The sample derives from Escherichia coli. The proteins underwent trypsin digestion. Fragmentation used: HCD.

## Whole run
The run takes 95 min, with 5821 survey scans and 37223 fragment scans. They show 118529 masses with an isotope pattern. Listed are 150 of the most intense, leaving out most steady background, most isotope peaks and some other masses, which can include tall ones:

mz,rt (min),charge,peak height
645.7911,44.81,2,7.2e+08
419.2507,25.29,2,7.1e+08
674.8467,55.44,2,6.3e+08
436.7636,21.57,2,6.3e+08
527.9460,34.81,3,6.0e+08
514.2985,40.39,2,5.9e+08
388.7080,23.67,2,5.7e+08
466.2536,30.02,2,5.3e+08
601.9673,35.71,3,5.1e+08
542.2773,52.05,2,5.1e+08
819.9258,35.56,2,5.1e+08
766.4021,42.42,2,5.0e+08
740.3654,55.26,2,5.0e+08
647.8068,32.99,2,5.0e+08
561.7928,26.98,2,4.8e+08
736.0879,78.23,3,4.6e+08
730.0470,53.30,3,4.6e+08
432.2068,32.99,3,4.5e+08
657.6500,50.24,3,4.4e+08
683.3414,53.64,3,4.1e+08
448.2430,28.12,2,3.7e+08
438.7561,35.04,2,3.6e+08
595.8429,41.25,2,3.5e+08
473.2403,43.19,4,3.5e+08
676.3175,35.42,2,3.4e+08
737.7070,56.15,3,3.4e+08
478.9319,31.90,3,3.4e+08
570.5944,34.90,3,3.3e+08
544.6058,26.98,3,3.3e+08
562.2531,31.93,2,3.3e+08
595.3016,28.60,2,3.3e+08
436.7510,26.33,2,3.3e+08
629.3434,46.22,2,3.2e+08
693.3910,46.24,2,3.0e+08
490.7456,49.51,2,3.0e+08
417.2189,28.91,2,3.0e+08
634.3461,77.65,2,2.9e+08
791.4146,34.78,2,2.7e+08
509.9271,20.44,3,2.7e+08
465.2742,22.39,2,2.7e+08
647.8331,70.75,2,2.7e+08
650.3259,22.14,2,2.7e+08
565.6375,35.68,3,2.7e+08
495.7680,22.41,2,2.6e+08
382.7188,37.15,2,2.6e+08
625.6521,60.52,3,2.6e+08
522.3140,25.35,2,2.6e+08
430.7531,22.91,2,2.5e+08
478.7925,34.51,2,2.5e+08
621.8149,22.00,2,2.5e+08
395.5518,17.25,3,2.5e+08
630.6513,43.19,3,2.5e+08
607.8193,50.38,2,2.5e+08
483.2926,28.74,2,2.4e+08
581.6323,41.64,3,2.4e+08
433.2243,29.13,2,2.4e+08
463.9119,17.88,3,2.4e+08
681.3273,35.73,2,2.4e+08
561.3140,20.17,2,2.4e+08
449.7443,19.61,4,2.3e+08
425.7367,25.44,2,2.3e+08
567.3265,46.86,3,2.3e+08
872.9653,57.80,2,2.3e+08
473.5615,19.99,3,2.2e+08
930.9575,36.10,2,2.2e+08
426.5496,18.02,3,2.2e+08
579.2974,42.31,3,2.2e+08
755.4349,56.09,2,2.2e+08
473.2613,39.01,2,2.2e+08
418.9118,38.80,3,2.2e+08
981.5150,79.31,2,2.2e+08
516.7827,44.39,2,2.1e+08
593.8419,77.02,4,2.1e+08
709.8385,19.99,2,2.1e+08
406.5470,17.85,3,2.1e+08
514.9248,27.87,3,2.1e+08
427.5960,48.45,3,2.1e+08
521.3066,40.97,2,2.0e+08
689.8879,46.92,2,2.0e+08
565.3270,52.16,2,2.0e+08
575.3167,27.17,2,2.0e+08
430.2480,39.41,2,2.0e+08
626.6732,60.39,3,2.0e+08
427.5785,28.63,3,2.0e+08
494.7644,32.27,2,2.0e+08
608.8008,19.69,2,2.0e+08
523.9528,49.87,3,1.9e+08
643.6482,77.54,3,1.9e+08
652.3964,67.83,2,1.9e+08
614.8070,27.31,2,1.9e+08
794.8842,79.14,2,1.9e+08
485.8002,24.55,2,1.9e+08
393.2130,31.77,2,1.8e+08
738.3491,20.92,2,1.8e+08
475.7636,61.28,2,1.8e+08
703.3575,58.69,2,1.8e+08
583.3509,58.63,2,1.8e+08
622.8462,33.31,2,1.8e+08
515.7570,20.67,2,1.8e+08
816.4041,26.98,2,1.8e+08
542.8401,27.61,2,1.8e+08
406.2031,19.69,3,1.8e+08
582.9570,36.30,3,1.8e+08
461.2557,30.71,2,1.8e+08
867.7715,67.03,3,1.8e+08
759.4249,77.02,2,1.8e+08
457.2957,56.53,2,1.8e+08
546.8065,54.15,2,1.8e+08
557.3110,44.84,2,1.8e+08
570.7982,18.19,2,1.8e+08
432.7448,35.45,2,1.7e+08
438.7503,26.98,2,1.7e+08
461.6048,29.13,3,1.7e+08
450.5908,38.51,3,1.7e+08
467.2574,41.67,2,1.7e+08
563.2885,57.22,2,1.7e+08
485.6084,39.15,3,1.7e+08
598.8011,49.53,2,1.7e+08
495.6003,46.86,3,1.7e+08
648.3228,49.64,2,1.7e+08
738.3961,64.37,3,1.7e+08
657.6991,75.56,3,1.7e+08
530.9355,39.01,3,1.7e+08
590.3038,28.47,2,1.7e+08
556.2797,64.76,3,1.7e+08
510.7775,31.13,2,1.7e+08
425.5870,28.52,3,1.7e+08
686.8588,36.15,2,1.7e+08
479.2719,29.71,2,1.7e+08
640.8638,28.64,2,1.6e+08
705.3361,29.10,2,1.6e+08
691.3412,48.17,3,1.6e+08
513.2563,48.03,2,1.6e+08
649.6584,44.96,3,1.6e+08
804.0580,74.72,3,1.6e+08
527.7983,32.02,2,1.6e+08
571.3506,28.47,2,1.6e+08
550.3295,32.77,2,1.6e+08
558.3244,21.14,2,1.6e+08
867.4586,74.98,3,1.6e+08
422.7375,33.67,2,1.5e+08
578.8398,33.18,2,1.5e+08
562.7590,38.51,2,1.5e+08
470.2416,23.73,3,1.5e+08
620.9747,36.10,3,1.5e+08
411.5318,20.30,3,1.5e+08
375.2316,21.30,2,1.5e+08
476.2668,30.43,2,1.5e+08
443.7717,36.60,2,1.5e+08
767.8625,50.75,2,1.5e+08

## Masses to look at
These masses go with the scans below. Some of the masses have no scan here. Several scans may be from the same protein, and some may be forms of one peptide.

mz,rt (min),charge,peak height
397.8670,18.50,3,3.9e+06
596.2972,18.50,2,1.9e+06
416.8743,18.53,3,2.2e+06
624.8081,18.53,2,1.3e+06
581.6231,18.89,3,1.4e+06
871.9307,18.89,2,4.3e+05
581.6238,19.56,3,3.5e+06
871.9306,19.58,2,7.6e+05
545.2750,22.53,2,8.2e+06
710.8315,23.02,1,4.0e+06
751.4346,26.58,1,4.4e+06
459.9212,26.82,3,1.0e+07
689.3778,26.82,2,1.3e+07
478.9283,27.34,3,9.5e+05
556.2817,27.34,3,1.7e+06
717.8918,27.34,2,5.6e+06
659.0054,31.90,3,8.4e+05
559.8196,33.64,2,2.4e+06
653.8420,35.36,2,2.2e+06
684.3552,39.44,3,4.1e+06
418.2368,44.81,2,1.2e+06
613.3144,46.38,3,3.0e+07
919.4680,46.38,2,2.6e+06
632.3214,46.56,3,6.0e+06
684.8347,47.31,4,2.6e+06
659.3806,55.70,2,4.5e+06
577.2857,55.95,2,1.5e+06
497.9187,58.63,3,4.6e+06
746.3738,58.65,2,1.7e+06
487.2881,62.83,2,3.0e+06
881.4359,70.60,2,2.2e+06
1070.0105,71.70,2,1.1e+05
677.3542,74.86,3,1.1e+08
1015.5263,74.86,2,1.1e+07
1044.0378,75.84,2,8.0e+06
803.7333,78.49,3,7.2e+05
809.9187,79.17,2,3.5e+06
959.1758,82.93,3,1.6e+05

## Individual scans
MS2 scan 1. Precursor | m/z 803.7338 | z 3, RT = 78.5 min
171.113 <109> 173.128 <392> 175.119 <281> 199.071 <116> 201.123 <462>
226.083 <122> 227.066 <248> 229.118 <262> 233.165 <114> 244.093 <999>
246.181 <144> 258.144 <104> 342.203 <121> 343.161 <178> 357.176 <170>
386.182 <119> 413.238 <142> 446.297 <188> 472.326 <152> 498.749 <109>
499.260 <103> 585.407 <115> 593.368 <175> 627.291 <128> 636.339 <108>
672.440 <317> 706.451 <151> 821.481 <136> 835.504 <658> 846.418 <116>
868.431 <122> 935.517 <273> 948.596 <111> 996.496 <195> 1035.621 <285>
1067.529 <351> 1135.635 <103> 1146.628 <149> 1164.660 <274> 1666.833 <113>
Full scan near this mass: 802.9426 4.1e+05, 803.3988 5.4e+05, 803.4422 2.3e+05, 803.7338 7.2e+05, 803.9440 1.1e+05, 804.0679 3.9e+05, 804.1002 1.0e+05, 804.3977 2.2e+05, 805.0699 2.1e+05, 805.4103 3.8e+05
Peak labels: 226.083 is b2-H2O+ | 227.066 is b2-NH3+ | 244.093 is b2+ | 246.181 is y2+ | 343.161 is internal LND | 357.176 is b3+ | 386.182 is internal FTH | 446.297 is y4+ | 593.368 is y5+ | 706.451 is y6+ | 821.481 is y7+ | 935.517 is y8+ | 1135.635 is y10+ | 1666.833 is y15+
Putative peptide: DQIFTHPSMSESLNDLFSLVK selected as M+1 [secure, 99%]

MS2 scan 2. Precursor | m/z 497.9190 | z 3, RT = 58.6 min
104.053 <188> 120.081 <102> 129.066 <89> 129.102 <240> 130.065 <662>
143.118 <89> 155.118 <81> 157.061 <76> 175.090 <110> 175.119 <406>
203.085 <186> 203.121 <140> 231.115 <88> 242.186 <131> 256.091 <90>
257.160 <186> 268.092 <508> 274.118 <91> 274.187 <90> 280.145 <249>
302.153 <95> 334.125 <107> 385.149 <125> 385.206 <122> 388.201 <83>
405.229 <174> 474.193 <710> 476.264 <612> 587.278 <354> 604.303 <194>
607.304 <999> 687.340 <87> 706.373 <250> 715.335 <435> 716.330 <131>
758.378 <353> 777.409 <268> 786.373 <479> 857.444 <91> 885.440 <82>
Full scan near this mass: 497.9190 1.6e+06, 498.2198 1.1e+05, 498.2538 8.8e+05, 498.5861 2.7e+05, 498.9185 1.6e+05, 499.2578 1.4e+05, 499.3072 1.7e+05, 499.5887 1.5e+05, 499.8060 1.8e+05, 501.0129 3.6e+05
Peak labels: 104.053 is immonium M | 175.090 is internal MA-CO | 175.119 is y1+ | 203.085 is internal MA | 203.121 is internal VM-CO | 231.115 is internal VM | 257.160 is y2-NH3+ | 274.187 is y2+ | 302.153 is internal AVM | 334.125 is internal MAM | 388.201 is y3-NH3+ | 405.229 is y3+ | 474.193 is b4+ | 476.264 is y4+ | 587.278 is b5+ | 607.304 is y5+ | 687.340 is a6+ | 706.373 is y6+ | 715.335 is b6+ | 758.378 is a7+ | 777.409 is y7+ | 786.373 is b7+ | 857.444 is a8+ | 885.440 is b8+
Putative peptide: SRDDLQAVMAMVR [secure, 99%]

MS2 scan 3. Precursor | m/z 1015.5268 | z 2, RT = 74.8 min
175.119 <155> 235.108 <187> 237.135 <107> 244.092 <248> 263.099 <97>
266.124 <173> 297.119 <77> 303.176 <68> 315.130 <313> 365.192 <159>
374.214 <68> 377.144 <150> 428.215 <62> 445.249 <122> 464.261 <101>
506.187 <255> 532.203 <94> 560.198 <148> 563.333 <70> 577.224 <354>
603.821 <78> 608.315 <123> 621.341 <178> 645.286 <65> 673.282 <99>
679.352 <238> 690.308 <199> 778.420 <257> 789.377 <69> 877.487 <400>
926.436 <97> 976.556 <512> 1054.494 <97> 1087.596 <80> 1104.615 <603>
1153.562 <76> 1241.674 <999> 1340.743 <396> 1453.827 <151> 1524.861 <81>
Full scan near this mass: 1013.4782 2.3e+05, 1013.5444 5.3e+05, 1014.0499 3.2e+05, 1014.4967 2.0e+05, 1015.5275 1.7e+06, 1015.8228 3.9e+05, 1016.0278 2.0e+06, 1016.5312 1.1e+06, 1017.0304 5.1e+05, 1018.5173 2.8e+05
Peak labels: 175.119 is y1+ | 235.108 is a2+ | 237.135 is internal VH | 244.092 is internal NE | 263.099 is b2+ | 266.124 is internal HQ | 297.119 is internal NEA-H2O | 303.176 is y3+ | 315.130 is internal NEA | 365.192 is internal VHQ | 374.214 is y4+ | 377.144 is b3+ | 428.215 is internal NEAL | 445.249 is y5+ | 464.261 is internal VHQV | 506.187 is b4+ | 560.198 is b5-NH3+ | 577.224 is b5+ | 608.315 is y6+ | 621.341 is y12++ | 673.282 is b6-NH3+ | 679.352 is y7+ | 690.308 is b6+ | 778.420 is y8+ | 789.377 is b7+ | 877.487 is y9+ | 926.436 is b8+ | 976.556 is y10+ | 1054.494 is b9+ | 1087.596 is y11-NH3+ | 1104.615 is y11+ | 1153.562 is b10+ | 1241.674 is y12+ | 1340.743 is y13+ | 1453.827 is y14+ | 1524.861 is y15+
Putative peptide: DFNEALVHQVVVAYAAGAR [secure, 99%]

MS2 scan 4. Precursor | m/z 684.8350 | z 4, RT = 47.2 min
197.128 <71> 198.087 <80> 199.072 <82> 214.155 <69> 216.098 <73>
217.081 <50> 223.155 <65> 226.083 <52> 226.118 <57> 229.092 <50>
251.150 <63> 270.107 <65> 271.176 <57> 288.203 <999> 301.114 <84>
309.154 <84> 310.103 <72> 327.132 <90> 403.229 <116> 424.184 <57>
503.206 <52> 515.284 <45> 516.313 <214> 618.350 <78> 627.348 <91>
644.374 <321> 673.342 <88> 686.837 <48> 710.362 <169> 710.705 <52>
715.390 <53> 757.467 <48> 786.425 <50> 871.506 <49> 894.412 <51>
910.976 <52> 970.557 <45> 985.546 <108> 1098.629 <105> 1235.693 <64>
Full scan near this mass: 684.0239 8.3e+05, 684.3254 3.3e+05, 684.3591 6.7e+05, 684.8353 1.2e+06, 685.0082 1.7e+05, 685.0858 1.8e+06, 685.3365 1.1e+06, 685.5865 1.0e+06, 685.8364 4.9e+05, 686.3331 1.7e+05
Peak labels: none
Putative peptide: no reliable match

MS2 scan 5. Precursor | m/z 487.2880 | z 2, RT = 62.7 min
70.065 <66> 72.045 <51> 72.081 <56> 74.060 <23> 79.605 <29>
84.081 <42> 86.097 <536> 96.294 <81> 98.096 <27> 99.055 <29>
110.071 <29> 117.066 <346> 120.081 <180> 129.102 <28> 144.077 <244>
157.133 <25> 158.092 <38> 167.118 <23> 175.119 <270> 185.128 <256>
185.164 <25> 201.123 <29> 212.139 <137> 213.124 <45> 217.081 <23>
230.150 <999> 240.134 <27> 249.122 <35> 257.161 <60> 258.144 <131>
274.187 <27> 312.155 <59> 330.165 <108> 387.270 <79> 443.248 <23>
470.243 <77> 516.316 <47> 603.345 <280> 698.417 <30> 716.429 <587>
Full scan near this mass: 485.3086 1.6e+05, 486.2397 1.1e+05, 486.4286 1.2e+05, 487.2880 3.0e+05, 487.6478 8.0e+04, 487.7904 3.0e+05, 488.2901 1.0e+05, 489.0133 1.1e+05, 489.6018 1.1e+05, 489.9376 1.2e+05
Peak labels: 72.081 is immonium V | 86.097 is immonium L/I | 117.066 is a1+ | 158.092 is y1-NH3+ | 175.119 is y1+ | 201.123 is internal LS | 217.081 is internal SE | 230.150 is a2+ | 240.134 is b2-H2O+ | 257.161 is y2-NH3+ | 258.144 is b2+ | 274.187 is y2+ | 312.155 is internal LSE-H2O | 330.165 is internal LSE | 387.270 is y3+ | 443.248 is internal ILSE | 516.316 is y4+ | 603.345 is y5+ | 698.417 is y6-H2O+ | 716.429 is y6+
Putative peptide: (cam)-SILSELVR [favoured, 65%]

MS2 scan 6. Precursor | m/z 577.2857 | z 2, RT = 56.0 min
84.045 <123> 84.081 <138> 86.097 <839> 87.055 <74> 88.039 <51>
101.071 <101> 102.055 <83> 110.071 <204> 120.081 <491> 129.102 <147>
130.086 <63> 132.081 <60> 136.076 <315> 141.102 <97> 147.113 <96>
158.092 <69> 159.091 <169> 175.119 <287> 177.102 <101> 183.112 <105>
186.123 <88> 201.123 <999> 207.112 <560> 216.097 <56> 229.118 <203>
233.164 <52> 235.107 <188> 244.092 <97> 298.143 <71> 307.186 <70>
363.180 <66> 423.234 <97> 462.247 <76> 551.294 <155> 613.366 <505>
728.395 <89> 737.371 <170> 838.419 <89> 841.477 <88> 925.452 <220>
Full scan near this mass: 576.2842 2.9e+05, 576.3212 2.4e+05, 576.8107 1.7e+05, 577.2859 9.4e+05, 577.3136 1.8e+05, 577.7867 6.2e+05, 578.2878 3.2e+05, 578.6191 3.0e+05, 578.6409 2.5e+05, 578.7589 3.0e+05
Peak labels: 84.045 is immonium Q-NH3 | 86.097 is immonium L/I | 88.039 is a1+ | 101.071 is immonium Q | 120.081 is immonium F | 158.092 is y1-NH3+ | 159.091 is immonium W | 175.119 is y1+ | 201.123 is a2+ | 229.118 is b2+ | 298.143 is b3-H2O+ | 423.234 is y3+ | 551.294 is y4+ | 737.371 is y5+ | 838.419 is y6+ | 925.452 is y7+
Putative peptide: DLSTWQTFR [secure, 99%]

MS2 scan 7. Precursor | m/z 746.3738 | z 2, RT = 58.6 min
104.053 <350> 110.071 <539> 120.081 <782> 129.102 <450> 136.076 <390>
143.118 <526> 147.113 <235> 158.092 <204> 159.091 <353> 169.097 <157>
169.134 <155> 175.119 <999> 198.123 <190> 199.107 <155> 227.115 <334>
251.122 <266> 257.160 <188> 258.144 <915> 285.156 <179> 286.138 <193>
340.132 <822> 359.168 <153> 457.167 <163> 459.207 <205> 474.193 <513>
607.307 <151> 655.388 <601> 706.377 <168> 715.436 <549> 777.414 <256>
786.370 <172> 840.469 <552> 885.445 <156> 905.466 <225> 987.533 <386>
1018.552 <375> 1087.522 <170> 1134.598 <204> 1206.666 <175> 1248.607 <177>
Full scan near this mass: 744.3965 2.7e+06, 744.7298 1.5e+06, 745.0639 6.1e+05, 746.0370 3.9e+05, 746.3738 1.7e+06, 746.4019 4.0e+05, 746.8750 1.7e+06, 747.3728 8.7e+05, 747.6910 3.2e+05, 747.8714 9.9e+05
The same neutral mass as scan 2, at another charge and at about the same time. Recurring here: scan 2's b4+, b7+, b8+, y1+, y5+, y6+ and y7+.
Peak labels: 104.053 is immonium M | 158.092 is y1-NH3+ | 175.119 is y1+ | 227.115 is b2-NH3+ | 257.160 is y2-NH3+ | 359.168 is b3+ | 457.167 is b4-NH3+ | 474.193 is b4+ | 607.307 is y5+ | 706.377 is y6+ | 777.414 is y7+ | 786.370 is b7+ | 885.445 is b8+ | 905.466 is y8+ | 1018.552 is y9+ | 1087.522 is b10+ | 1248.607 is y11+
Putative peptide: SRDDLQAVMAMVR [secure, 99%]

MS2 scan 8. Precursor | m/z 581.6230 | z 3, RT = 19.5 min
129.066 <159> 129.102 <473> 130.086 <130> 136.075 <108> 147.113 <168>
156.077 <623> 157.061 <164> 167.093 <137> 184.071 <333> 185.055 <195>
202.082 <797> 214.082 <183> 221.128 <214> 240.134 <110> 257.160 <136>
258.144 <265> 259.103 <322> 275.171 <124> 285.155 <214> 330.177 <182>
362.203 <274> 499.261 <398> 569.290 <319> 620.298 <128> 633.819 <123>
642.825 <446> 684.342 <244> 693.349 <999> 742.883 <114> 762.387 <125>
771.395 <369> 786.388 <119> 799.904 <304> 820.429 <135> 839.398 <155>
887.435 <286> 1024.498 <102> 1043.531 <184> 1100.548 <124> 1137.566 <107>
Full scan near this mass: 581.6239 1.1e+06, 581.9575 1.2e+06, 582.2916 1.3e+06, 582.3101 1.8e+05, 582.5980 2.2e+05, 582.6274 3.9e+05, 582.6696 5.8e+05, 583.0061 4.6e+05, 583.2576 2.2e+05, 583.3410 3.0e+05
Peak labels: 129.102 is y1-H2O+ | 130.086 is y1-NH3+ | 147.113 is y1+ | 184.071 is b2-H2O+ | 202.082 is b2+ | 257.160 is y2-H2O+ | 258.144 is y2-NH3+ | 259.103 is b3+ | 275.171 is y2+ | 362.203 is y3+ | 499.261 is y4+ | 569.290 is y10++ | 633.819 is y11-H2O++ | 642.825 is y11++ | 684.342 is y12-H2O++ | 693.349 is y12++ | 742.883 is y13++ | 762.387 is y14-H2O++ | 771.395 is y14++ | 799.904 is y15++ | 839.398 is y7+ | 887.435 is b9-NH3+ | 1137.566 is y10+
Putative peptide: (cam)-SGGVTFAARPQDHSQK [probable, 85%]

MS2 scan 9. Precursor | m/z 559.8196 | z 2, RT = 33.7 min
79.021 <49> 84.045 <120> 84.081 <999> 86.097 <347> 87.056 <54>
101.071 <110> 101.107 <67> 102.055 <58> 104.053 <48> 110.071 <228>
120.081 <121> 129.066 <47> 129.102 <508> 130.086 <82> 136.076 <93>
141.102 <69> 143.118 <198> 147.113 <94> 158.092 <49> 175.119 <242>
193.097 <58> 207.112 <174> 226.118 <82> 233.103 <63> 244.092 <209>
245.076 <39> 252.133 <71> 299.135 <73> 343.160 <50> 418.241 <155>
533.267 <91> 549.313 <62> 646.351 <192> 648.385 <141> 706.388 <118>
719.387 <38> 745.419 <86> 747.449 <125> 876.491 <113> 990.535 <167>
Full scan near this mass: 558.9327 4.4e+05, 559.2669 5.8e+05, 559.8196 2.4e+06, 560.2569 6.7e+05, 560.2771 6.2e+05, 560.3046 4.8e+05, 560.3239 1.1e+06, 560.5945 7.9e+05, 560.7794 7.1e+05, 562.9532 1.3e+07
Peak labels: 84.045 is immonium E-H2O | 84.081 is immonium K-NH3 | 86.097 is immonium L/I | 87.056 is immonium N | 101.107 is a1+ | 102.055 is immonium E | 120.081 is immonium F | 158.092 is y1-NH3+ | 175.119 is y1+ | 226.118 is b2-NH3+ | 343.160 is internal NEV | 418.241 is y3-NH3+ | 549.313 is y4+ | 648.385 is y5+ | 747.449 is y6+ | 876.491 is y7+ | 990.535 is y8+
Putative peptide: KNEVVNFLR [secure, 99%]

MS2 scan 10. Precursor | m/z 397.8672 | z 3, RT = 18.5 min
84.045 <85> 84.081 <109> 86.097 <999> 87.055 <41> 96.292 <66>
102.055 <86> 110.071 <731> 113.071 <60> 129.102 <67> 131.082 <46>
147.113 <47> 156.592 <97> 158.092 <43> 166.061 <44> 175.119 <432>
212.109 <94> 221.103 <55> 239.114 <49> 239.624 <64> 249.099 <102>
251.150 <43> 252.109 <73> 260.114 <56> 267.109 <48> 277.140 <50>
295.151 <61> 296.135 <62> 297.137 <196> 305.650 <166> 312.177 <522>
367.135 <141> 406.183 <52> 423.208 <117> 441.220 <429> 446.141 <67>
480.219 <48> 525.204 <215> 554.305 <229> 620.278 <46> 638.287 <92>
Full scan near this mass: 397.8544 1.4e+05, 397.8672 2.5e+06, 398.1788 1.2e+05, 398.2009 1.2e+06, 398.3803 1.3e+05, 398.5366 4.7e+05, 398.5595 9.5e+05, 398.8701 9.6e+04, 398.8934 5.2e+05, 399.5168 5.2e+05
Peak labels: 84.045 is immonium E-H2O | 86.097 is immonium L/I | 87.055 is immonium N | 102.055 is immonium E | 110.071 is immonium H | 131.082 is a2+ | 156.592 is y2++ | 158.092 is y1-NH3+ | 175.119 is y1+ | 212.109 is y3-H2O++ | 221.103 is internal TH-H2O | 239.114 is internal TH | 249.099 is internal EH-H2O | 252.109 is internal HN | 267.109 is internal EH | 295.151 is y2-NH3+ | 296.135 is b3+ | 312.177 is y2+ | 367.135 is internal HND | 423.208 is y3-H2O+ | 441.220 is y3+ | 480.219 is internal HNDL | 525.204 is b5+ | 554.305 is y4+ | 620.278 is b6-H2O+ | 638.287 is b6+
Putative peptide: GTHNDLLEHR [secure, 99%]

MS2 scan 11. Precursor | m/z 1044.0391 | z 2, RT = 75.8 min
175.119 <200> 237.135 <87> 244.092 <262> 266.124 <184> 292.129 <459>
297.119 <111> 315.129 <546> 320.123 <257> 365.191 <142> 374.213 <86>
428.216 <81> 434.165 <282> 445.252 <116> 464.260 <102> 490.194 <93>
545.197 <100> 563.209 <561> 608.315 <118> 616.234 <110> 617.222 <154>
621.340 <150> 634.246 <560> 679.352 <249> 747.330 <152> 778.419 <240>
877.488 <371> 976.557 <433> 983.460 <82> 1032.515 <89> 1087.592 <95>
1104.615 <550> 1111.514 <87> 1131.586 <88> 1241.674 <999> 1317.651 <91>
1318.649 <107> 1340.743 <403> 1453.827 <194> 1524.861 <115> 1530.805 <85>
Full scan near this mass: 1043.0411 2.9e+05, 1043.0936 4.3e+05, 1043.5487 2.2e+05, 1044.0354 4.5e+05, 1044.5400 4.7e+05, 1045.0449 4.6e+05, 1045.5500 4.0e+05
Against scan 3, the neutral mass is about 57.02 Da heavier. The peaks in common include scan 3's y9+, y10+, y11+, y12+, y12++, y13+, y14+ and y15+. Moved by the same mass: that scan's b2+ to 320.123, b3+ to 434.165, b4+ to 563.209, b5+ to 634.246, b6+ to 747.330.
Peak labels: 175.119 is y1+ | 237.135 is internal VH | 244.092 is internal NE | 266.124 is internal HQ | 292.129 is a2+ | 297.119 is internal NEA-H2O | 315.129 is internal NEA | 320.123 is b2+ | 365.191 is internal VHQ | 374.213 is y4+ | 428.216 is internal NEAL | 434.165 is b3+ | 445.252 is y5+ | 464.260 is internal VHQV | 545.197 is b4-H2O+ | 563.209 is b4+ | 608.315 is y6+ | 616.234 is b5-H2O+ | 617.222 is b5-NH3+ | 621.340 is y12++ | 634.246 is b5+ | 679.352 is y7+ | 747.330 is b6+ | 778.419 is y8+ | 877.488 is y9+ | 976.557 is y10+ | 983.460 is b8+ | 1087.592 is y11-NH3+ | 1104.615 is y11+ | 1111.514 is b9+ | 1241.674 is y12+ | 1340.743 is y13+ | 1453.827 is y14+ | 1524.861 is y15+
Putative peptide: (cam)-DFNEALVHQVVVAYAAGAR [uncertain, 55%]; D(cam)FNEALVHQVVVAYAAGAR [outside chance, 10%]
Too few site-determining ions to place the modification firmly.

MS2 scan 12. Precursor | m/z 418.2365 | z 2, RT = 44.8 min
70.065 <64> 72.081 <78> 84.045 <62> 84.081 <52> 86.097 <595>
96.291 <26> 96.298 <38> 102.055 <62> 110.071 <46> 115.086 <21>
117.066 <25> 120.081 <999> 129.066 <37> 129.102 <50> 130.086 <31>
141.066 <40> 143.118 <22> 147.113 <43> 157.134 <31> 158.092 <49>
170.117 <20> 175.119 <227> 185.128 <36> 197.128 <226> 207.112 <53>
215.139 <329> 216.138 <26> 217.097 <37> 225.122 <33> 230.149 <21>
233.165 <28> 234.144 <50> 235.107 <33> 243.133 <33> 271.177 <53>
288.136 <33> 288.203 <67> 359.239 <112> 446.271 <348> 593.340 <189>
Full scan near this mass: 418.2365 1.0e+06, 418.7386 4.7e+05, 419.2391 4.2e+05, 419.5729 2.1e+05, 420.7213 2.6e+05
Peak labels: 84.045 is immonium E-H2O | 86.097 is immonium L/I | 102.055 is a1+ | 120.081 is immonium F | 157.134 is internal AL-CO | 158.092 is y1-NH3+ | 175.119 is y1+ | 185.128 is internal AL | 207.112 is internal FS-CO | 215.139 is a2+ | 217.097 is internal FS-H2O | 225.122 is b2-H2O+ | 235.107 is internal FS | 243.133 is b2+ | 271.177 is y2-NH3+ | 288.203 is y2+ | 359.239 is y3+ | 446.271 is y4+ | 593.340 is y5+
Putative peptide: ELFSALR [secure, 99%]

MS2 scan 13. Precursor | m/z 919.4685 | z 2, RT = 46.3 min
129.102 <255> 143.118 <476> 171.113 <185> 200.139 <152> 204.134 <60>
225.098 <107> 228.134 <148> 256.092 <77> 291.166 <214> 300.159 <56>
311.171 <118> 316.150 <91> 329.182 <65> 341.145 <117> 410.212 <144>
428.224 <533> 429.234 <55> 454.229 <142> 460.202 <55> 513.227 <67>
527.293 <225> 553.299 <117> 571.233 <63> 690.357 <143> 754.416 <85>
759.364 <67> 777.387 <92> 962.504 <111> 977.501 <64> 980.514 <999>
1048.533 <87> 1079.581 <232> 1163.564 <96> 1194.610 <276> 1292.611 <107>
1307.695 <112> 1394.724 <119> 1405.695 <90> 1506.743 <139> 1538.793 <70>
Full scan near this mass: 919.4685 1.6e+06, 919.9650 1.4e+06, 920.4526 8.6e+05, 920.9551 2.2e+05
Peak labels: 129.102 is y1-H2O+ | 143.118 is a2+ | 171.113 is b2+ | 200.139 is internal NI-CO | 204.134 is y2+ | 225.098 is internal HS | 228.134 is internal NI | 291.166 is y3+ | 300.159 is b3+ | 316.150 is internal SLD | 341.145 is internal PEN | 410.212 is y4-H2O+ | 428.224 is y4+ | 454.229 is internal PENI | 513.227 is b6-H2O+ | 527.293 is y5+ | 553.299 is internal PENIV | 690.357 is internal PENIVH | 754.416 is y7+ | 962.504 is y9-H2O+ | 980.514 is y9+ | 1079.581 is y10+ | 1194.610 is y11+ | 1307.695 is y12+ | 1394.724 is y13+ | 1538.793 is y15+
Putative peptide: GIEGSSLDVPENIVHSGK [secure, 99%]

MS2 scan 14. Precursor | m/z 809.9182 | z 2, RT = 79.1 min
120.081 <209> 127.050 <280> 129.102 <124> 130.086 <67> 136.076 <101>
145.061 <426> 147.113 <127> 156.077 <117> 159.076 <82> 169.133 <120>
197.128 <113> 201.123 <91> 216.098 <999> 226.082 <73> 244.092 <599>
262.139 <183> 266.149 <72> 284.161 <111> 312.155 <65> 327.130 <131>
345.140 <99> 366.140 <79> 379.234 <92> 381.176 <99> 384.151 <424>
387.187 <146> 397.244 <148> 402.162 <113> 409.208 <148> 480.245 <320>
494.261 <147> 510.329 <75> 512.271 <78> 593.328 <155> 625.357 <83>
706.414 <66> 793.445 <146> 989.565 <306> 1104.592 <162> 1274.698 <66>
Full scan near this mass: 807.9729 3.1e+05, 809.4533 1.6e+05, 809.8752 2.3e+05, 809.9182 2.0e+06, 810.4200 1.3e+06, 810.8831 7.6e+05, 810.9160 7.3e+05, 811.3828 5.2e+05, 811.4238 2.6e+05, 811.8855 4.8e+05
Peak labels: 120.081 is immonium F | 129.102 is y1-H2O+ | 130.086 is y1-NH3+ | 145.061 is a1+ | 147.113 is y1+ | 159.076 is internal TG | 169.133 is internal PV-CO | 197.128 is internal PV | 201.123 is internal SL | 216.098 is a2+ | 226.082 is b2-H2O+ | 244.092 is b2+ | 262.139 is y2+ | 266.149 is internal PVS-H2O | 284.161 is internal PVS | 312.155 is internal DPV | 327.130 is b3-H2O+ | 345.140 is b3+ | 384.151 is b4-H2O+ | 387.187 is internal TGID | 397.244 is internal PVSL | 402.162 is b4+ | 409.208 is y3+ | 480.245 is y4+ | 510.329 is internal PVSLI | 593.328 is y5+ | 706.414 is y6+ | 793.445 is y7+ | 989.565 is y9+ | 1104.592 is y10+ | 1274.698 is y12+
Putative peptide: (cam)-DATGIDPVSLIAFDK [favoured, 70%]

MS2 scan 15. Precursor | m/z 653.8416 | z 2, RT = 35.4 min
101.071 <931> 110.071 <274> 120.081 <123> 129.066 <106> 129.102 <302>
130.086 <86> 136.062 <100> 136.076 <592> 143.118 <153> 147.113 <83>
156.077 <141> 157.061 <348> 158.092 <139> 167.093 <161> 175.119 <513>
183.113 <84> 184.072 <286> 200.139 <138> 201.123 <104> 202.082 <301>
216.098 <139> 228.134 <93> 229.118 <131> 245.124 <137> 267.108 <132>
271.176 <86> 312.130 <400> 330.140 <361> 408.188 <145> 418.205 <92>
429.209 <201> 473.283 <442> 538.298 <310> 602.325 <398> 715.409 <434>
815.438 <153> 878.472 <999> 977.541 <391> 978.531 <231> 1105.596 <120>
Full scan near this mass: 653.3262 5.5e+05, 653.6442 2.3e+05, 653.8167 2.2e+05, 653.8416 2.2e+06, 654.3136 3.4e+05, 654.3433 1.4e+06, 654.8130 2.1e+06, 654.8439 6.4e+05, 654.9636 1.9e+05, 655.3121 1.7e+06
Peak labels: 101.071 is immonium Q | 136.076 is immonium Y | 158.092 is y1-NH3+ | 175.119 is y1+ | 184.072 is b2-H2O+ | 200.139 is internal QV-CO | 202.082 is b2+ | 216.098 is internal SQ | 228.134 is internal QV | 271.176 is y2-NH3+ | 312.130 is b3-H2O+ | 330.140 is b3+ | 429.209 is b4+ | 473.283 is y4+ | 602.325 is y5+ | 715.409 is y6+ | 878.472 is y7+ | 977.541 is y8+ | 1105.596 is y9+
Putative peptide: (cam)-GSQVYIEGQLR [favoured, 70%]

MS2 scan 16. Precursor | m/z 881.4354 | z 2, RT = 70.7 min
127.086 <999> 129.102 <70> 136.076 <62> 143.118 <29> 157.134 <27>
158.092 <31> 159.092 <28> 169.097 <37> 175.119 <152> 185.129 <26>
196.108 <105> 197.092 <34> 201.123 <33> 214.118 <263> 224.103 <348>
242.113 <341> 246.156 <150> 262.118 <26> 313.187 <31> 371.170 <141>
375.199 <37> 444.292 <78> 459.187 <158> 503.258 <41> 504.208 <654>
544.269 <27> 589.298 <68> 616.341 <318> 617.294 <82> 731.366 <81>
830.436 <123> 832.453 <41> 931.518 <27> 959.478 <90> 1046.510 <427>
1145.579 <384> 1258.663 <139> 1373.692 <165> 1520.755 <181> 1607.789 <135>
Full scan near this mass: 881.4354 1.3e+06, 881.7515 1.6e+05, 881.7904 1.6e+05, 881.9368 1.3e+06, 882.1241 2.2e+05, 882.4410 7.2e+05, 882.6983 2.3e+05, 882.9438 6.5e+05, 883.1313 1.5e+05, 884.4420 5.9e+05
Peak labels: 127.086 is a1+ | 158.092 is y1-NH3+ | 175.119 is y1+ | 214.118 is a2+ | 224.103 is b2-H2O+ | 242.113 is b2+ | 246.156 is y2+ | 371.170 is b3-H2O+ | 375.199 is y3+ | 503.258 is y4+ | 504.208 is b4+ | 589.298 is a5+ | 616.341 is y5+ | 617.294 is b5+ | 731.366 is y6+ | 830.436 is y7+ | 959.478 is y8+ | 1046.510 is y9+ | 1145.579 is y10+ | 1258.663 is y11+ | 1373.692 is y12+ | 1520.755 is y13+ | 1607.789 is y14+
Putative peptide: (cam)-PSFDIVSEVDLQEAR [favoured, 80%]

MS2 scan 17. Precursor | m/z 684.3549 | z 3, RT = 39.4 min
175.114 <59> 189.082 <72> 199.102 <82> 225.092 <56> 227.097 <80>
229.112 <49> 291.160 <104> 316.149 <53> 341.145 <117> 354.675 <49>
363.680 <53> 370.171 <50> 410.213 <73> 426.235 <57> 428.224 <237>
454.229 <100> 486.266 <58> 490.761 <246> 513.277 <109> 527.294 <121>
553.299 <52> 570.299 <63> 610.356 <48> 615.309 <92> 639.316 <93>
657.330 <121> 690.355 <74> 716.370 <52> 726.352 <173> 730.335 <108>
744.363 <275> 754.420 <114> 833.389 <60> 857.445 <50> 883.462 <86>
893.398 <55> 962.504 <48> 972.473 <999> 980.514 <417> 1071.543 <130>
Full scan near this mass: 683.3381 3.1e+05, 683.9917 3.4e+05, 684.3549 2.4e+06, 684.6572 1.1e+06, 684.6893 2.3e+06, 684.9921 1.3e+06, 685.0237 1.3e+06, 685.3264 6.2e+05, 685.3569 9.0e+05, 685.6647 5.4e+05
Against scan 13, this peptide measures about 213.12 Da heavier. Recurring here: that scan's y4+, y5+, y7+ and y9+. Shifted by that mass: scan 13's b3+ to 513.277 (b4+ here).
Peak labels: 316.149 is internal SLD | 341.145 is internal PEN | 363.680 is b7-H2O++ | 410.213 is y4-H2O+ | 428.224 is y4+ | 454.229 is internal PENI | 490.761 is y9++ | 513.277 is b4+ | 527.294 is y5+ | 553.299 is internal PENIV | 570.299 is b5+ | 639.316 is b6-H2O+ | 657.330 is b6+ | 690.355 is internal PENIVH | 716.370 is a7+ | 726.352 is b7-H2O+ | 744.363 is b7+ | 754.420 is y7+ | 857.445 is b8+ | 883.462 is y8+ | 962.504 is y9-H2O+ | 972.473 is b9+ | 980.514 is y9+ | 1071.543 is b10+
Putative peptide: (cam)-RGIEGSSLDVPENIVHSGK [favoured, 65%]

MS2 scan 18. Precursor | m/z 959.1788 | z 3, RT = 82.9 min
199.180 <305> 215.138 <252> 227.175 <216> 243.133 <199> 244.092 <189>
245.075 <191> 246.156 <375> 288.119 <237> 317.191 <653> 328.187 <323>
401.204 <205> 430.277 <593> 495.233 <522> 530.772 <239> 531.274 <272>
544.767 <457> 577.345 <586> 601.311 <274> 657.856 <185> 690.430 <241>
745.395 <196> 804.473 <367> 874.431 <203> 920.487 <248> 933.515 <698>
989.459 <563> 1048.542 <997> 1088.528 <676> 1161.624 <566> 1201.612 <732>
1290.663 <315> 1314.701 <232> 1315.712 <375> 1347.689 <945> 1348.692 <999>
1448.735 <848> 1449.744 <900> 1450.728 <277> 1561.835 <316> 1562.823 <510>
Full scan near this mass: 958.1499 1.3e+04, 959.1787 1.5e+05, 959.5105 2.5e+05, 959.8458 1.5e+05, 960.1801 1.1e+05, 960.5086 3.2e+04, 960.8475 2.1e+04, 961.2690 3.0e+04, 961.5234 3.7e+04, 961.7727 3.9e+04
Peak labels: 199.180 is internal LI-CO | 215.138 is internal IT | 227.175 is internal LI | 243.133 is internal LE | 244.092 is internal EN | 245.075 is internal ED | 246.156 is y2+ | 288.119 is internal TGE | 317.191 is y3+ | 328.187 is internal DVL | 401.204 is internal ITGE | 430.277 is y4+ | 495.233 is b8++ | 544.767 is b9++ | 577.345 is y5+ | 601.311 is b10++ | 657.856 is b11++ | 690.430 is y6+ | 745.395 is b6+ | 804.473 is y7+ | 874.431 is b7+ | 933.515 is y8+ | 989.459 is b8+ | 1048.542 is y9+ | 1088.528 is b9+ | 1161.624 is y10+ | 1201.612 is b10+ | 1290.663 is y11+ | 1314.701 is b11+ | 1315.712 is b11+ isotope | 1347.689 is y12+ | 1348.692 is y12+ isotope | 1448.735 is y13+ | 1449.744 is y13+ isotope | 1561.835 is y14+
Putative peptide: (cam)-LKDM(ox)ALEDVLIITGELDENLFLAAR [uncertain, 40%]; LK(cam)DM(ox)ALEDVLIITGELDENLFLAAR [outside chance, 15%]; LKD(cam)M(ox)ALEDVLIITGELDENLFLAAR [outside chance, 5%]
Too few site-determining ions to place the modification firmly.

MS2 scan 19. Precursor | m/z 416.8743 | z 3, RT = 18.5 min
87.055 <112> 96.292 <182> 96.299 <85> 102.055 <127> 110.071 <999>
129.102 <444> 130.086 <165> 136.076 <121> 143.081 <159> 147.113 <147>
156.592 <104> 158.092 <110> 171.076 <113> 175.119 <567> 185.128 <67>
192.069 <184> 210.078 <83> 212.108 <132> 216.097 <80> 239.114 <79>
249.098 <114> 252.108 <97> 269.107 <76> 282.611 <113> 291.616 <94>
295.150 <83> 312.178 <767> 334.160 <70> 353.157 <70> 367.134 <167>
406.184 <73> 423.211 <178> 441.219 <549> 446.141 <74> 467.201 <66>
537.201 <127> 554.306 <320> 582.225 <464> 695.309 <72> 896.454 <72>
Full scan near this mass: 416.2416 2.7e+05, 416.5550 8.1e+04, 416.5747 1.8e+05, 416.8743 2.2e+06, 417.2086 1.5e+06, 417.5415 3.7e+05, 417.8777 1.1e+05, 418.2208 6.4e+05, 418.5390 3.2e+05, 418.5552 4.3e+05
Compared with scan 10, this peptide measures about 57.02 Da heavier. The peaks in common include that scan's y1+, y2+, y2++, y3+ and y4+. Shifted by that mass: that scan's b3+ to 353.157, b5+ to 582.225, b6+ to 695.309.
Peak labels: 87.055 is a1+ | 102.055 is immonium E | 110.071 is immonium H | 156.592 is y2++ | 158.092 is y1-NH3+ | 175.119 is y1+ | 212.108 is y3-H2O++ | 216.097 is b2+ | 239.114 is internal TH | 252.108 is internal HN | 282.611 is b5-H2O++ | 291.616 is b5++ | 295.150 is y2-NH3+ | 312.178 is y2+ | 353.157 is b3+ | 367.134 is internal HND | 423.211 is y3-H2O+ | 441.219 is y3+ | 467.201 is b4+ | 554.306 is y4+ | 582.225 is b5+ | 695.309 is b6+ | 896.454 is y7+
Putative peptide: (cam)-GTHNDLLEHR [favoured, 70%]

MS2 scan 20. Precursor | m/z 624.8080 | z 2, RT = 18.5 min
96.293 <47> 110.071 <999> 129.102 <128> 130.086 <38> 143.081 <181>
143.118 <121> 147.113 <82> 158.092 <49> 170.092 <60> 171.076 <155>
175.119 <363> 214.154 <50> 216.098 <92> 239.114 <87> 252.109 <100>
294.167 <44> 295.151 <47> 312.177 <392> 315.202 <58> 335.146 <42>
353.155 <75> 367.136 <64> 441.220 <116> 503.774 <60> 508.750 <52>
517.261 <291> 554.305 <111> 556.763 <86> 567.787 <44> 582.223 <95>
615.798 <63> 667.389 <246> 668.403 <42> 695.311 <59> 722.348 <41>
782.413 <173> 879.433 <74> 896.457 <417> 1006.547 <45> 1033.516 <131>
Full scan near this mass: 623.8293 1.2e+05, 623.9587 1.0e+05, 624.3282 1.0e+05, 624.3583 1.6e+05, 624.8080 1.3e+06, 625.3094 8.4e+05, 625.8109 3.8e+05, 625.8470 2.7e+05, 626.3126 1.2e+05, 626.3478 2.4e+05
Compared with scan 10, the neutral mass is about 57.02 Da heavier. Shared peaks include scan 10's y1+, y2+, y3+ and y4+. Moved by the same mass: scan 10's b3+ to 353.155, b5+ to 582.223, b6+ to 695.311.
Peak labels: 110.071 is immonium H | 158.092 is y1-NH3+ | 175.119 is y1+ | 216.098 is b2+ | 239.114 is internal TH | 252.109 is internal HN | 294.167 is y2-H2O+ | 295.151 is y2-NH3+ | 312.177 is y2+ | 335.146 is b3-H2O+ | 353.155 is b3+ | 367.136 is internal HND | 441.220 is y3+ | 508.750 is y8-NH3++ | 517.261 is y8++ | 554.305 is y4+ | 567.787 is y9++ | 582.223 is b5+ | 615.798 is prec-H2O++ | 667.389 is y5+ | 695.311 is b6+ | 782.413 is y6+ | 879.433 is y7-NH3+ | 896.457 is y7+ | 1033.516 is y8+
Putative peptide: (cam)-GTHNDLLEHR [probable, 90%]

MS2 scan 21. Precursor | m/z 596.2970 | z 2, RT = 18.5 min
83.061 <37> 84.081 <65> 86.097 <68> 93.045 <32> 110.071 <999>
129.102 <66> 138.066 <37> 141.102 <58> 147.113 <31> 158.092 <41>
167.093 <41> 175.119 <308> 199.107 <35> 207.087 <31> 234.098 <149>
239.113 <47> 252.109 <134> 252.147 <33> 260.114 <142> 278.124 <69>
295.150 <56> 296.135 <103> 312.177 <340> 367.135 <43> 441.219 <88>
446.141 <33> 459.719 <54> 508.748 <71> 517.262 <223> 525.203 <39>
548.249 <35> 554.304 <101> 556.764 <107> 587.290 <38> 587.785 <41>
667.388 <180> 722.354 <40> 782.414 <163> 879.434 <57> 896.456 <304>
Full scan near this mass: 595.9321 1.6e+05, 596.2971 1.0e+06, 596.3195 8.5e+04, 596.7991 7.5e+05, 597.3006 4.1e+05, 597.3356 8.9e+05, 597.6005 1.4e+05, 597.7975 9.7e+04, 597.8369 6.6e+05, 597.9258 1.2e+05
Same neutral mass as scan 10, at another charge and at about the same time. The peaks in common include that scan's b3+, b5+, y1+, y2+, y3+ and y4+.
Peak labels: 86.097 is immonium L/I | 110.071 is immonium H | 158.092 is y1-NH3+ | 175.119 is y1+ | 239.113 is internal TH | 252.109 is internal HN | 278.124 is b3-H2O+ | 295.150 is y2-NH3+ | 296.135 is b3+ | 312.177 is y2+ | 367.135 is internal HND | 441.219 is y3+ | 508.748 is y8-NH3++ | 517.262 is y8++ | 525.203 is b5+ | 554.304 is y4+ | 587.290 is prec-H2O++ | 587.785 is prec-NH3++ | 667.388 is y5+ | 782.414 is y6+ | 879.434 is y7-NH3+ | 896.456 is y7+
Putative peptide: GTHNDLLEHR [secure, 99%]

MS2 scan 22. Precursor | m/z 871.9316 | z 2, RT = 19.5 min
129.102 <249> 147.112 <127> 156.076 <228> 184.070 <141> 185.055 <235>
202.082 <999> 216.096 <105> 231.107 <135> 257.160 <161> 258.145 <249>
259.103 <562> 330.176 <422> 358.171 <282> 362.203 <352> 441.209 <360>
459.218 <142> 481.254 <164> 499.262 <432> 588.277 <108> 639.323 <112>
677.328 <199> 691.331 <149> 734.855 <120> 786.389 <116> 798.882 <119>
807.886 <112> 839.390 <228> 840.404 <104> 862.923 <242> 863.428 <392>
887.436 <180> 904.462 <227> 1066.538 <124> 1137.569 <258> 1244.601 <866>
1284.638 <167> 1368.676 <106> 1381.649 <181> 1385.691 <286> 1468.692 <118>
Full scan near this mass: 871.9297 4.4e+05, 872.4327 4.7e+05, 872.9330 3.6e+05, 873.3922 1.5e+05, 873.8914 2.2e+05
The same neutral mass as scan 8, at another charge and at about the same time. Recurring here: scan 8's b2+, b3+, y1+, y3+, y4+, y7+ and y10+.
Peak labels: 129.102 is y1-H2O+ | 147.112 is y1+ | 184.070 is b2-H2O+ | 202.082 is b2+ | 216.096 is internal SQ | 231.107 is a3+ | 257.160 is y2-H2O+ | 258.145 is y2-NH3+ | 259.103 is b3+ | 330.176 is a4+ | 358.171 is b4+ | 362.203 is y3+ | 441.209 is b5-H2O+ | 459.218 is b5+ | 481.254 is y4-H2O+ | 499.262 is y4+ | 588.277 is b6-H2O+ | 677.328 is b7+ | 691.331 is b13++ | 734.855 is b14++ | 798.882 is b15++ | 839.390 is y7+ | 862.923 is prec-H2O++ | 863.428 is prec-H2O++ isotope | 887.436 is b9-NH3+ | 904.462 is b9+ | 1066.538 is y9+ | 1137.569 is y10+ | 1244.601 is b12+ | 1284.638 is y11+ | 1368.676 is y12-NH3+ | 1381.649 is b13+ | 1385.691 is y12+ | 1468.692 is b14+
Putative peptide: (cam)-SGGVTFAARPQDHSQK [favoured, 75%]

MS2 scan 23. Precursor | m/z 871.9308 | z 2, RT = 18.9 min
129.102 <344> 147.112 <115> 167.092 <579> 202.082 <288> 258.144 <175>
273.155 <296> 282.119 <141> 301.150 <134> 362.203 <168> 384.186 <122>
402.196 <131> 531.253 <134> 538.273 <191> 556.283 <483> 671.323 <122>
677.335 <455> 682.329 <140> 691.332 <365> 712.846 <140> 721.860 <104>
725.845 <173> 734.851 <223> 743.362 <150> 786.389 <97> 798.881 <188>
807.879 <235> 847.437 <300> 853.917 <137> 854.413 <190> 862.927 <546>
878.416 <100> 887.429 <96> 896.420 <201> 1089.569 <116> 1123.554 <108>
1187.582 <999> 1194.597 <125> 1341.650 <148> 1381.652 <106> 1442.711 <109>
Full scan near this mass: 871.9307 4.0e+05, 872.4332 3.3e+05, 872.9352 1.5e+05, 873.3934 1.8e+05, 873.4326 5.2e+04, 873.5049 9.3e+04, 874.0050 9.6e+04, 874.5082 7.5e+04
Peak labels: 129.102 is y1-H2O+ | 147.112 is y1+ | 202.082 is b3+ | 258.144 is y2-NH3+ | 273.155 is a4+ | 282.119 is internal H(cam)S | 301.150 is b4+ | 362.203 is y3+ | 384.186 is b5-H2O+ | 402.196 is b5+ | 531.253 is b6-H2O+ | 538.273 is y4-H2O+ | 556.283 is y4+ | 671.323 is y5+ | 682.329 is b13-H2O++ | 691.332 is b8+ | 712.846 is y12-H2O++ | 721.860 is y12++ | 725.845 is b14-H2O++ | 734.851 is b14++ | 798.881 is b15++ | 847.437 is b9+ | 862.927 is prec-H2O++ | 878.416 is y7-H2O+ | 896.420 is y7+ | 1123.554 is y9+ | 1187.582 is b12+ | 1194.597 is y10+ | 1341.650 is y11+ | 1381.652 is b13+ | 1442.711 is y12+
Putative peptide: SGGVTFAARPQDH(cam)SQK [probable, 90%]

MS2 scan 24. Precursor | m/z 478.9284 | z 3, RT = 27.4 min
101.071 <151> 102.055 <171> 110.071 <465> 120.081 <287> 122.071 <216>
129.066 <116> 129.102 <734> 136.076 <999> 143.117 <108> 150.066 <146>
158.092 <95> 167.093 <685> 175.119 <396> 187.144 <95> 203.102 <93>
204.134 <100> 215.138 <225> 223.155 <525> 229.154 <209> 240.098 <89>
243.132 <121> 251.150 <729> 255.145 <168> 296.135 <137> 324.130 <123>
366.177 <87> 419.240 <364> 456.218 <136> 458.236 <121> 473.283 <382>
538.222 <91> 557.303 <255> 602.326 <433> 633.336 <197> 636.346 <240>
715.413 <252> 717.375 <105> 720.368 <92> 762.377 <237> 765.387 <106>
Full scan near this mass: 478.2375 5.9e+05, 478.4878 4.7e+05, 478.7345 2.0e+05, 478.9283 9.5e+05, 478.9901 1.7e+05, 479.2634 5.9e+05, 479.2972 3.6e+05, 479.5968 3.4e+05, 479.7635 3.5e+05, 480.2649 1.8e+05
Peak labels: none
Putative peptide: no reliable match

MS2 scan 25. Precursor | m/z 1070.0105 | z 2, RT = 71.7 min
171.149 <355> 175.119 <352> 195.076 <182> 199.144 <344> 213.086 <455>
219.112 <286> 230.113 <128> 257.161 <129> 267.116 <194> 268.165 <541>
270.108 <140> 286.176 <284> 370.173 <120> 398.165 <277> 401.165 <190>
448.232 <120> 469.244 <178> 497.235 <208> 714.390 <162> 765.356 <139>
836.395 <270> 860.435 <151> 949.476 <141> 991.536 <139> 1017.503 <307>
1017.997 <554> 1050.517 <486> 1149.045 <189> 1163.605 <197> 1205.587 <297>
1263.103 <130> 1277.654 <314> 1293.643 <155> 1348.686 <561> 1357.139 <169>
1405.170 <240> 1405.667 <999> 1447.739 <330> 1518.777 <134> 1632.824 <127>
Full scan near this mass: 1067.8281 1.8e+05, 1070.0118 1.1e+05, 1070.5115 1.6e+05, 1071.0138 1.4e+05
Peak labels: 175.119 is y1+ | 267.116 is a2+ | 268.165 is internal TLA-H2O | 270.108 is internal PN(deam)G | 286.176 is internal TLA | 398.165 is internal PN(deam)GGA | 448.232 is y3+ | 497.235 is internal PN(deam)GGAV | 765.356 is y6+ | 836.395 is y7+ | 949.476 is y8+ | 1050.517 is y9+ | 1163.605 is y10+ | 1277.654 is y11+ | 1348.686 is y12+ | 1447.739 is y13+ | 1518.777 is y14+ | 1632.824 is y16+
Putative peptide: YMPN(deam)GGAVANITLATSESWR [probable, 95%]

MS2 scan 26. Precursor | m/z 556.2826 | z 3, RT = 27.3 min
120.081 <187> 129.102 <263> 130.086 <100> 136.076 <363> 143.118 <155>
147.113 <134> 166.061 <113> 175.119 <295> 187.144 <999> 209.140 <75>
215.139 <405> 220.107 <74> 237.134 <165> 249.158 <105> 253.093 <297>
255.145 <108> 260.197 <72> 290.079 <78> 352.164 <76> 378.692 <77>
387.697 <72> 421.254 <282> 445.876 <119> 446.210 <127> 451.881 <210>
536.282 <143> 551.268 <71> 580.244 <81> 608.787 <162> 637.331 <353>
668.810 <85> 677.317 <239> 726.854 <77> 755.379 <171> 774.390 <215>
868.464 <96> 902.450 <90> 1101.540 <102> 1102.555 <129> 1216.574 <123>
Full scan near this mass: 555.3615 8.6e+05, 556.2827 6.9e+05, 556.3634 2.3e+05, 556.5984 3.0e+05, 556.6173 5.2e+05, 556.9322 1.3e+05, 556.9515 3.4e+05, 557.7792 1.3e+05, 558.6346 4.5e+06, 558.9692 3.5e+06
Peak labels: 120.081 is immonium F | 175.119 is y1+ | 187.144 is a2+ | 209.140 is internal VH-CO | 215.139 is b2+ | 237.134 is internal VH | 253.093 is internal HD | 352.164 is internal VHD | 378.692 is y6-H2O++ | 387.697 is y6++ | 421.254 is y3+ | 451.881 is y11+++ | 536.282 is y4+ | 551.268 is y9++ | 608.787 is y10++ | 637.331 is b6+ | 668.810 is y11-NH3++ | 677.317 is y11++ | 726.854 is y12++ | 774.390 is y6+ | 902.450 is y7+ | 1101.540 is y9+ | 1216.574 is y10+
Putative peptide: TLVHDAQQHTDFVR [secure, 99%]

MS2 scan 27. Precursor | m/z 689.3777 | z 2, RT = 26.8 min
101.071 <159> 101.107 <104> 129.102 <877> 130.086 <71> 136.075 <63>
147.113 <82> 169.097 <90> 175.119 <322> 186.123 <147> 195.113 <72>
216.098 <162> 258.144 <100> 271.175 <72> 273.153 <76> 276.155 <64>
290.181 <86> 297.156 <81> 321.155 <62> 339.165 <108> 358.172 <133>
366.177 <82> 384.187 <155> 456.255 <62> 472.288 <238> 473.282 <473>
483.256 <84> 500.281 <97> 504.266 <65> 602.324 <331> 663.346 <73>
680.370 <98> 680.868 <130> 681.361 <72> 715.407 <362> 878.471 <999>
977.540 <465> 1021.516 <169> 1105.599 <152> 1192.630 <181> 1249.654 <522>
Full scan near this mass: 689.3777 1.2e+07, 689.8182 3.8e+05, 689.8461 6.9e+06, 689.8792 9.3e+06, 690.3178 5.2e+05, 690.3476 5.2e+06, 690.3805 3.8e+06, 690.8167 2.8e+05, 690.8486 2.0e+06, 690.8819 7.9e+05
Peak labels: 101.071 is immonium Q | 101.107 is a1+ | 136.075 is immonium Y | 169.097 is b2-NH3+ | 175.119 is y1+ | 186.123 is b2+ | 216.098 is internal SQ | 271.175 is y2-NH3+ | 273.153 is b3+ | 384.187 is b4-NH3+ | 456.255 is y4-NH3+ | 472.288 is a5+ | 473.282 is y4+ | 483.256 is b5-NH3+ | 500.281 is b5+ | 602.324 is y5+ | 663.346 is b6+ | 680.370 is prec-H2O++ | 680.868 is prec-NH3++ | 715.407 is y6+ | 878.471 is y7+ | 977.540 is y8+ | 1105.599 is y9+ | 1192.630 is y10+ | 1249.654 is y11+
Putative peptide: KGSQVYIEGQLR [secure, 99%]

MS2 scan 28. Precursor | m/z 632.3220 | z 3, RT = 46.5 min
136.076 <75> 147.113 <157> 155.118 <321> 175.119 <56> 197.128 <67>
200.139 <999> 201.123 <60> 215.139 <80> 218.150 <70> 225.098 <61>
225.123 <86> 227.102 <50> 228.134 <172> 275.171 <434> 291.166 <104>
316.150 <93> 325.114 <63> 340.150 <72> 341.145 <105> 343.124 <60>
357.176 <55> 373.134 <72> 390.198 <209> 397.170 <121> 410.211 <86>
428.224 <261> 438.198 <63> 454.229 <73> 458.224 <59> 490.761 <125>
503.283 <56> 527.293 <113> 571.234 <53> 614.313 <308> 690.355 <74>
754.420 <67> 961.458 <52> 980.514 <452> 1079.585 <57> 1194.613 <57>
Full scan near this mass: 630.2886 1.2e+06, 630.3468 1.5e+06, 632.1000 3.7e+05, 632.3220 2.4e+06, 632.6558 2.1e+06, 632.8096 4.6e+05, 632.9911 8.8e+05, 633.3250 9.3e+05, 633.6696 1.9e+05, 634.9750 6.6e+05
Relative to scan 13, this peptide measures about 57.02 Da heavier. Shared peaks include scan 13's y3+, y4+, y5+, y7+, y9+, y10+ and y11+. Shifted by that mass: that scan's b2+ to 228.134, b3+ to 357.176.
Peak labels: 147.113 is y1+ | 197.128 is internal VP | 200.139 is a2+ | 201.123 is internal SL | 225.098 is internal HS | 227.102 is internal PE | 228.134 is b2+ | 291.166 is y3+ | 316.150 is internal SLD | 341.145 is internal PEN | 357.176 is b3+ | 410.211 is y4-H2O+ | 428.224 is y4+ | 454.229 is internal PENI | 490.761 is y9++ | 527.293 is y5+ | 690.355 is internal PENIVH | 754.420 is y7+ | 980.514 is y9+ | 1079.585 is y10+ | 1194.613 is y11+
Putative peptide: (cam)-GIEGSSLDVPENIVHSGK [favoured, 70%]

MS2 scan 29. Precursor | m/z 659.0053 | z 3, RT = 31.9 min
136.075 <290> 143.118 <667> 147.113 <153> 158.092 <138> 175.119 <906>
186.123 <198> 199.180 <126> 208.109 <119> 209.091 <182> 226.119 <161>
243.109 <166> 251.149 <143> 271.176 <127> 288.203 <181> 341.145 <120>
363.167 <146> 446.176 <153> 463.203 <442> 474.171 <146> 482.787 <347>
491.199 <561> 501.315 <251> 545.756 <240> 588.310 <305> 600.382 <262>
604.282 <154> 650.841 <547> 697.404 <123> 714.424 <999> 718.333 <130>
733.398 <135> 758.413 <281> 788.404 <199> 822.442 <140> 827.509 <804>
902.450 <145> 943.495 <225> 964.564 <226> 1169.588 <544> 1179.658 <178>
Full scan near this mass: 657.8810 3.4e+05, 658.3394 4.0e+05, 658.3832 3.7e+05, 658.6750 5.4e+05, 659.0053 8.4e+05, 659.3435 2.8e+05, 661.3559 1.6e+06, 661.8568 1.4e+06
Peak labels: 158.092 is y1-NH3+ | 175.119 is y1+ | 208.109 is b2-H2O+ | 209.091 is b2-NH3+ | 226.119 is b2+ | 243.109 is internal NAG | 341.145 is internal PEN | 588.310 is y5+ | 758.413 is y7+ | 788.404 is b8-H2O+ | 943.495 is y9+ | 1169.588 is y11+
Putative peptide: QPATASLHPENAGIAVNER [probable, 90%]

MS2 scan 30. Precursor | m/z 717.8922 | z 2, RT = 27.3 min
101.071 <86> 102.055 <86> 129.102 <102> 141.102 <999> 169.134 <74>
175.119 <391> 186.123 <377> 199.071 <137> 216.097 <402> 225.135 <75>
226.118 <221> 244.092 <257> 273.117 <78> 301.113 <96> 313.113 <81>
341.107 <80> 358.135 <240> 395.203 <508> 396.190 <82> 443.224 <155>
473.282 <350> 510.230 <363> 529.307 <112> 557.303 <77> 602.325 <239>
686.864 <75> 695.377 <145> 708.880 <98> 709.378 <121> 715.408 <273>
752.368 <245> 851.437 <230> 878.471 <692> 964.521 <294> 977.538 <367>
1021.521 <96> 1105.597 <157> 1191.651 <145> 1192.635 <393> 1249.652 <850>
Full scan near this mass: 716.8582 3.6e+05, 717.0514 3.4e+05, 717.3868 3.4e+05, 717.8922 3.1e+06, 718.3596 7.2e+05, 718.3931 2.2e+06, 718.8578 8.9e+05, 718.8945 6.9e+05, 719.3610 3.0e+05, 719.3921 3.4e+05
Compared with scan 27, the neutral mass is about 57.03 Da heavier. The peaks in common include that scan's y4+, y5+, y6+, y7+, y8+, y9+, y10+ and y11+. Shifted by that mass: scan 27's b5+ to 557.303.
Peak labels: 101.071 is immonium Q | 102.055 is immonium E | 175.119 is y1+ | 186.123 is b1+ | 216.097 is internal SQ | 225.135 is b2-H2O+ | 226.118 is b2-NH3+ | 273.117 is internal GSQ | 473.282 is y4+ | 529.307 is a5+ | 557.303 is b5+ | 602.325 is y5+ | 708.880 is prec-H2O++ | 709.378 is prec-NH3++ | 715.408 is y6+ | 878.471 is y7+ | 977.538 is y8+ | 1105.597 is y9+ | 1192.635 is y10+ | 1249.652 is y11+
Putative peptide: (cam)-KGSQVYIEGQLR [favoured, 80%]; K(cam)GSQVYIEGQLR [outside chance, 5%]
Too few site-determining ions to place the modification firmly.

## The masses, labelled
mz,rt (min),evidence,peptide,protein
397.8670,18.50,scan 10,GTHNDLLEHR,msbA
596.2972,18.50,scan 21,GTHNDLLEHR,msbA
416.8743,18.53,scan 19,(cam)-GTHNDLLEHR (uncertain),"msbA, if the peptide is right"
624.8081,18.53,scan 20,(cam)-GTHNDLLEHR,msbA
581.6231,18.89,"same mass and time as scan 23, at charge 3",SGGVTFAARPQDH(cam)SQK,rplD
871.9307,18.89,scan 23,SGGVTFAARPQDH(cam)SQK,rplD
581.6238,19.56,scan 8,(cam)-SGGVTFAARPQDHSQK,rplD
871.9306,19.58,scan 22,(cam)-SGGVTFAARPQDHSQK (uncertain),"rplD, if the peptide is right"
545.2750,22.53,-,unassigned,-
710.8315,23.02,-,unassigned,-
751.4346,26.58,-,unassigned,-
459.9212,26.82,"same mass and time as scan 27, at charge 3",KGSQVYIEGQLR,ssb
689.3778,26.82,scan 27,KGSQVYIEGQLR,ssb
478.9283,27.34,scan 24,unassigned,-
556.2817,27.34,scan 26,TLVHDAQQHTDFVR,rclA
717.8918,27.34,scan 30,(cam)-KGSQVYIEGQLR (site uncertain),ssb
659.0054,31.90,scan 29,QPATASLHPENAGIAVNER,rclA
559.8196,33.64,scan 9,KNEVVNFLR,rclA
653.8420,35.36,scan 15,(cam)-GSQVYIEGQLR (uncertain),"ssb, if the peptide is right"
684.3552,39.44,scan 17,(cam)-RGIEGSSLDVPENIVHSGK (uncertain),"yajQ, if the peptide is right"
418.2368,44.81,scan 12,ELFSALR,edd
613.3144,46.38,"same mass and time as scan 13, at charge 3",GIEGSSLDVPENIVHSGK,yajQ
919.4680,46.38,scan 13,GIEGSSLDVPENIVHSGK,yajQ
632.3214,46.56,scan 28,(cam)-GIEGSSLDVPENIVHSGK (uncertain),"yajQ, if the peptide is right"
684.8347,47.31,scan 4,unassigned,-
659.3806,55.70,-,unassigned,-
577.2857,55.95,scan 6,DLSTWQTFR,msbA
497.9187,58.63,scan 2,SRDDLQAVMAMVR,yajQ
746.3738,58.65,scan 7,SRDDLQAVMAMVR,yajQ
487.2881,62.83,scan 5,(cam)-SILSELVR (uncertain),"rplD, if the peptide is right"
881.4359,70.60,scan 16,(cam)-PSFDIVSEVDLQEAR (uncertain),"yajQ, if the peptide is right"
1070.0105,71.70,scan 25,YMPN(deam)GGAVANITLATSESWR,ssb
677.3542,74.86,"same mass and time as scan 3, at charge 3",DFNEALVHQVVVAYAAGAR,rplD
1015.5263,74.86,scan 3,DFNEALVHQVVVAYAAGAR,rplD
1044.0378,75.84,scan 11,(cam)-DFNEALVHQVVVAYAAGAR (uncertain),"rplD, if the peptide is right"
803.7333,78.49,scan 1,DQIFTHPSMSESLNDLFSLVK selected as M+1,rclA
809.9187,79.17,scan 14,(cam)-DATGIDPVSLIAFDK (uncertain),"rplD, if the peptide is right"
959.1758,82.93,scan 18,(cam)-LKDM(ox)ALEDVLIITGELDENLFLAAR (only a guess),"rplD, if the peptide is right"

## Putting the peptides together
- Scans 1, 9, 26 and 29: 4 peptides of Probable pyridine nucleotide-disulfide oxidoreductase RclA (rclA, P77212). These scans cover residues 53-66, 71-79, 253-271 and 421-441 of its 441 residues.
- Scans 2, 7 and 13: 2 peptides of Nucleotide-binding protein YajQ (yajQ, P0A8E9). These scans cover residues 73-90 and 136-148 of its 163 residues. Scans 16, 17 and 28 may belong here too.
- Scans 3, 8 and 23: 2 peptides of Large ribosomal subunit protein uL4 (rplD, P60725). These scans cover residues 22-40 and 80-95 of its 201 residues. Scans 5, 11, 14, 18 and 22 may belong here too.
- Scans 6, 10, 20 and 21: 2 peptides of ATP-dependent lipid A-core flippase (msbA, P60753). These scans cover residues 6-14 and 560-569 of its 582 residues. Scan 19 may belong here too.
- Scans 25, 27 and 30: 2 peptides of Single-stranded DNA-binding protein (ssb, P0AGE2). These scans cover residues 23-42 and 74-85 of its 178 residues. Scan 15 may belong here too.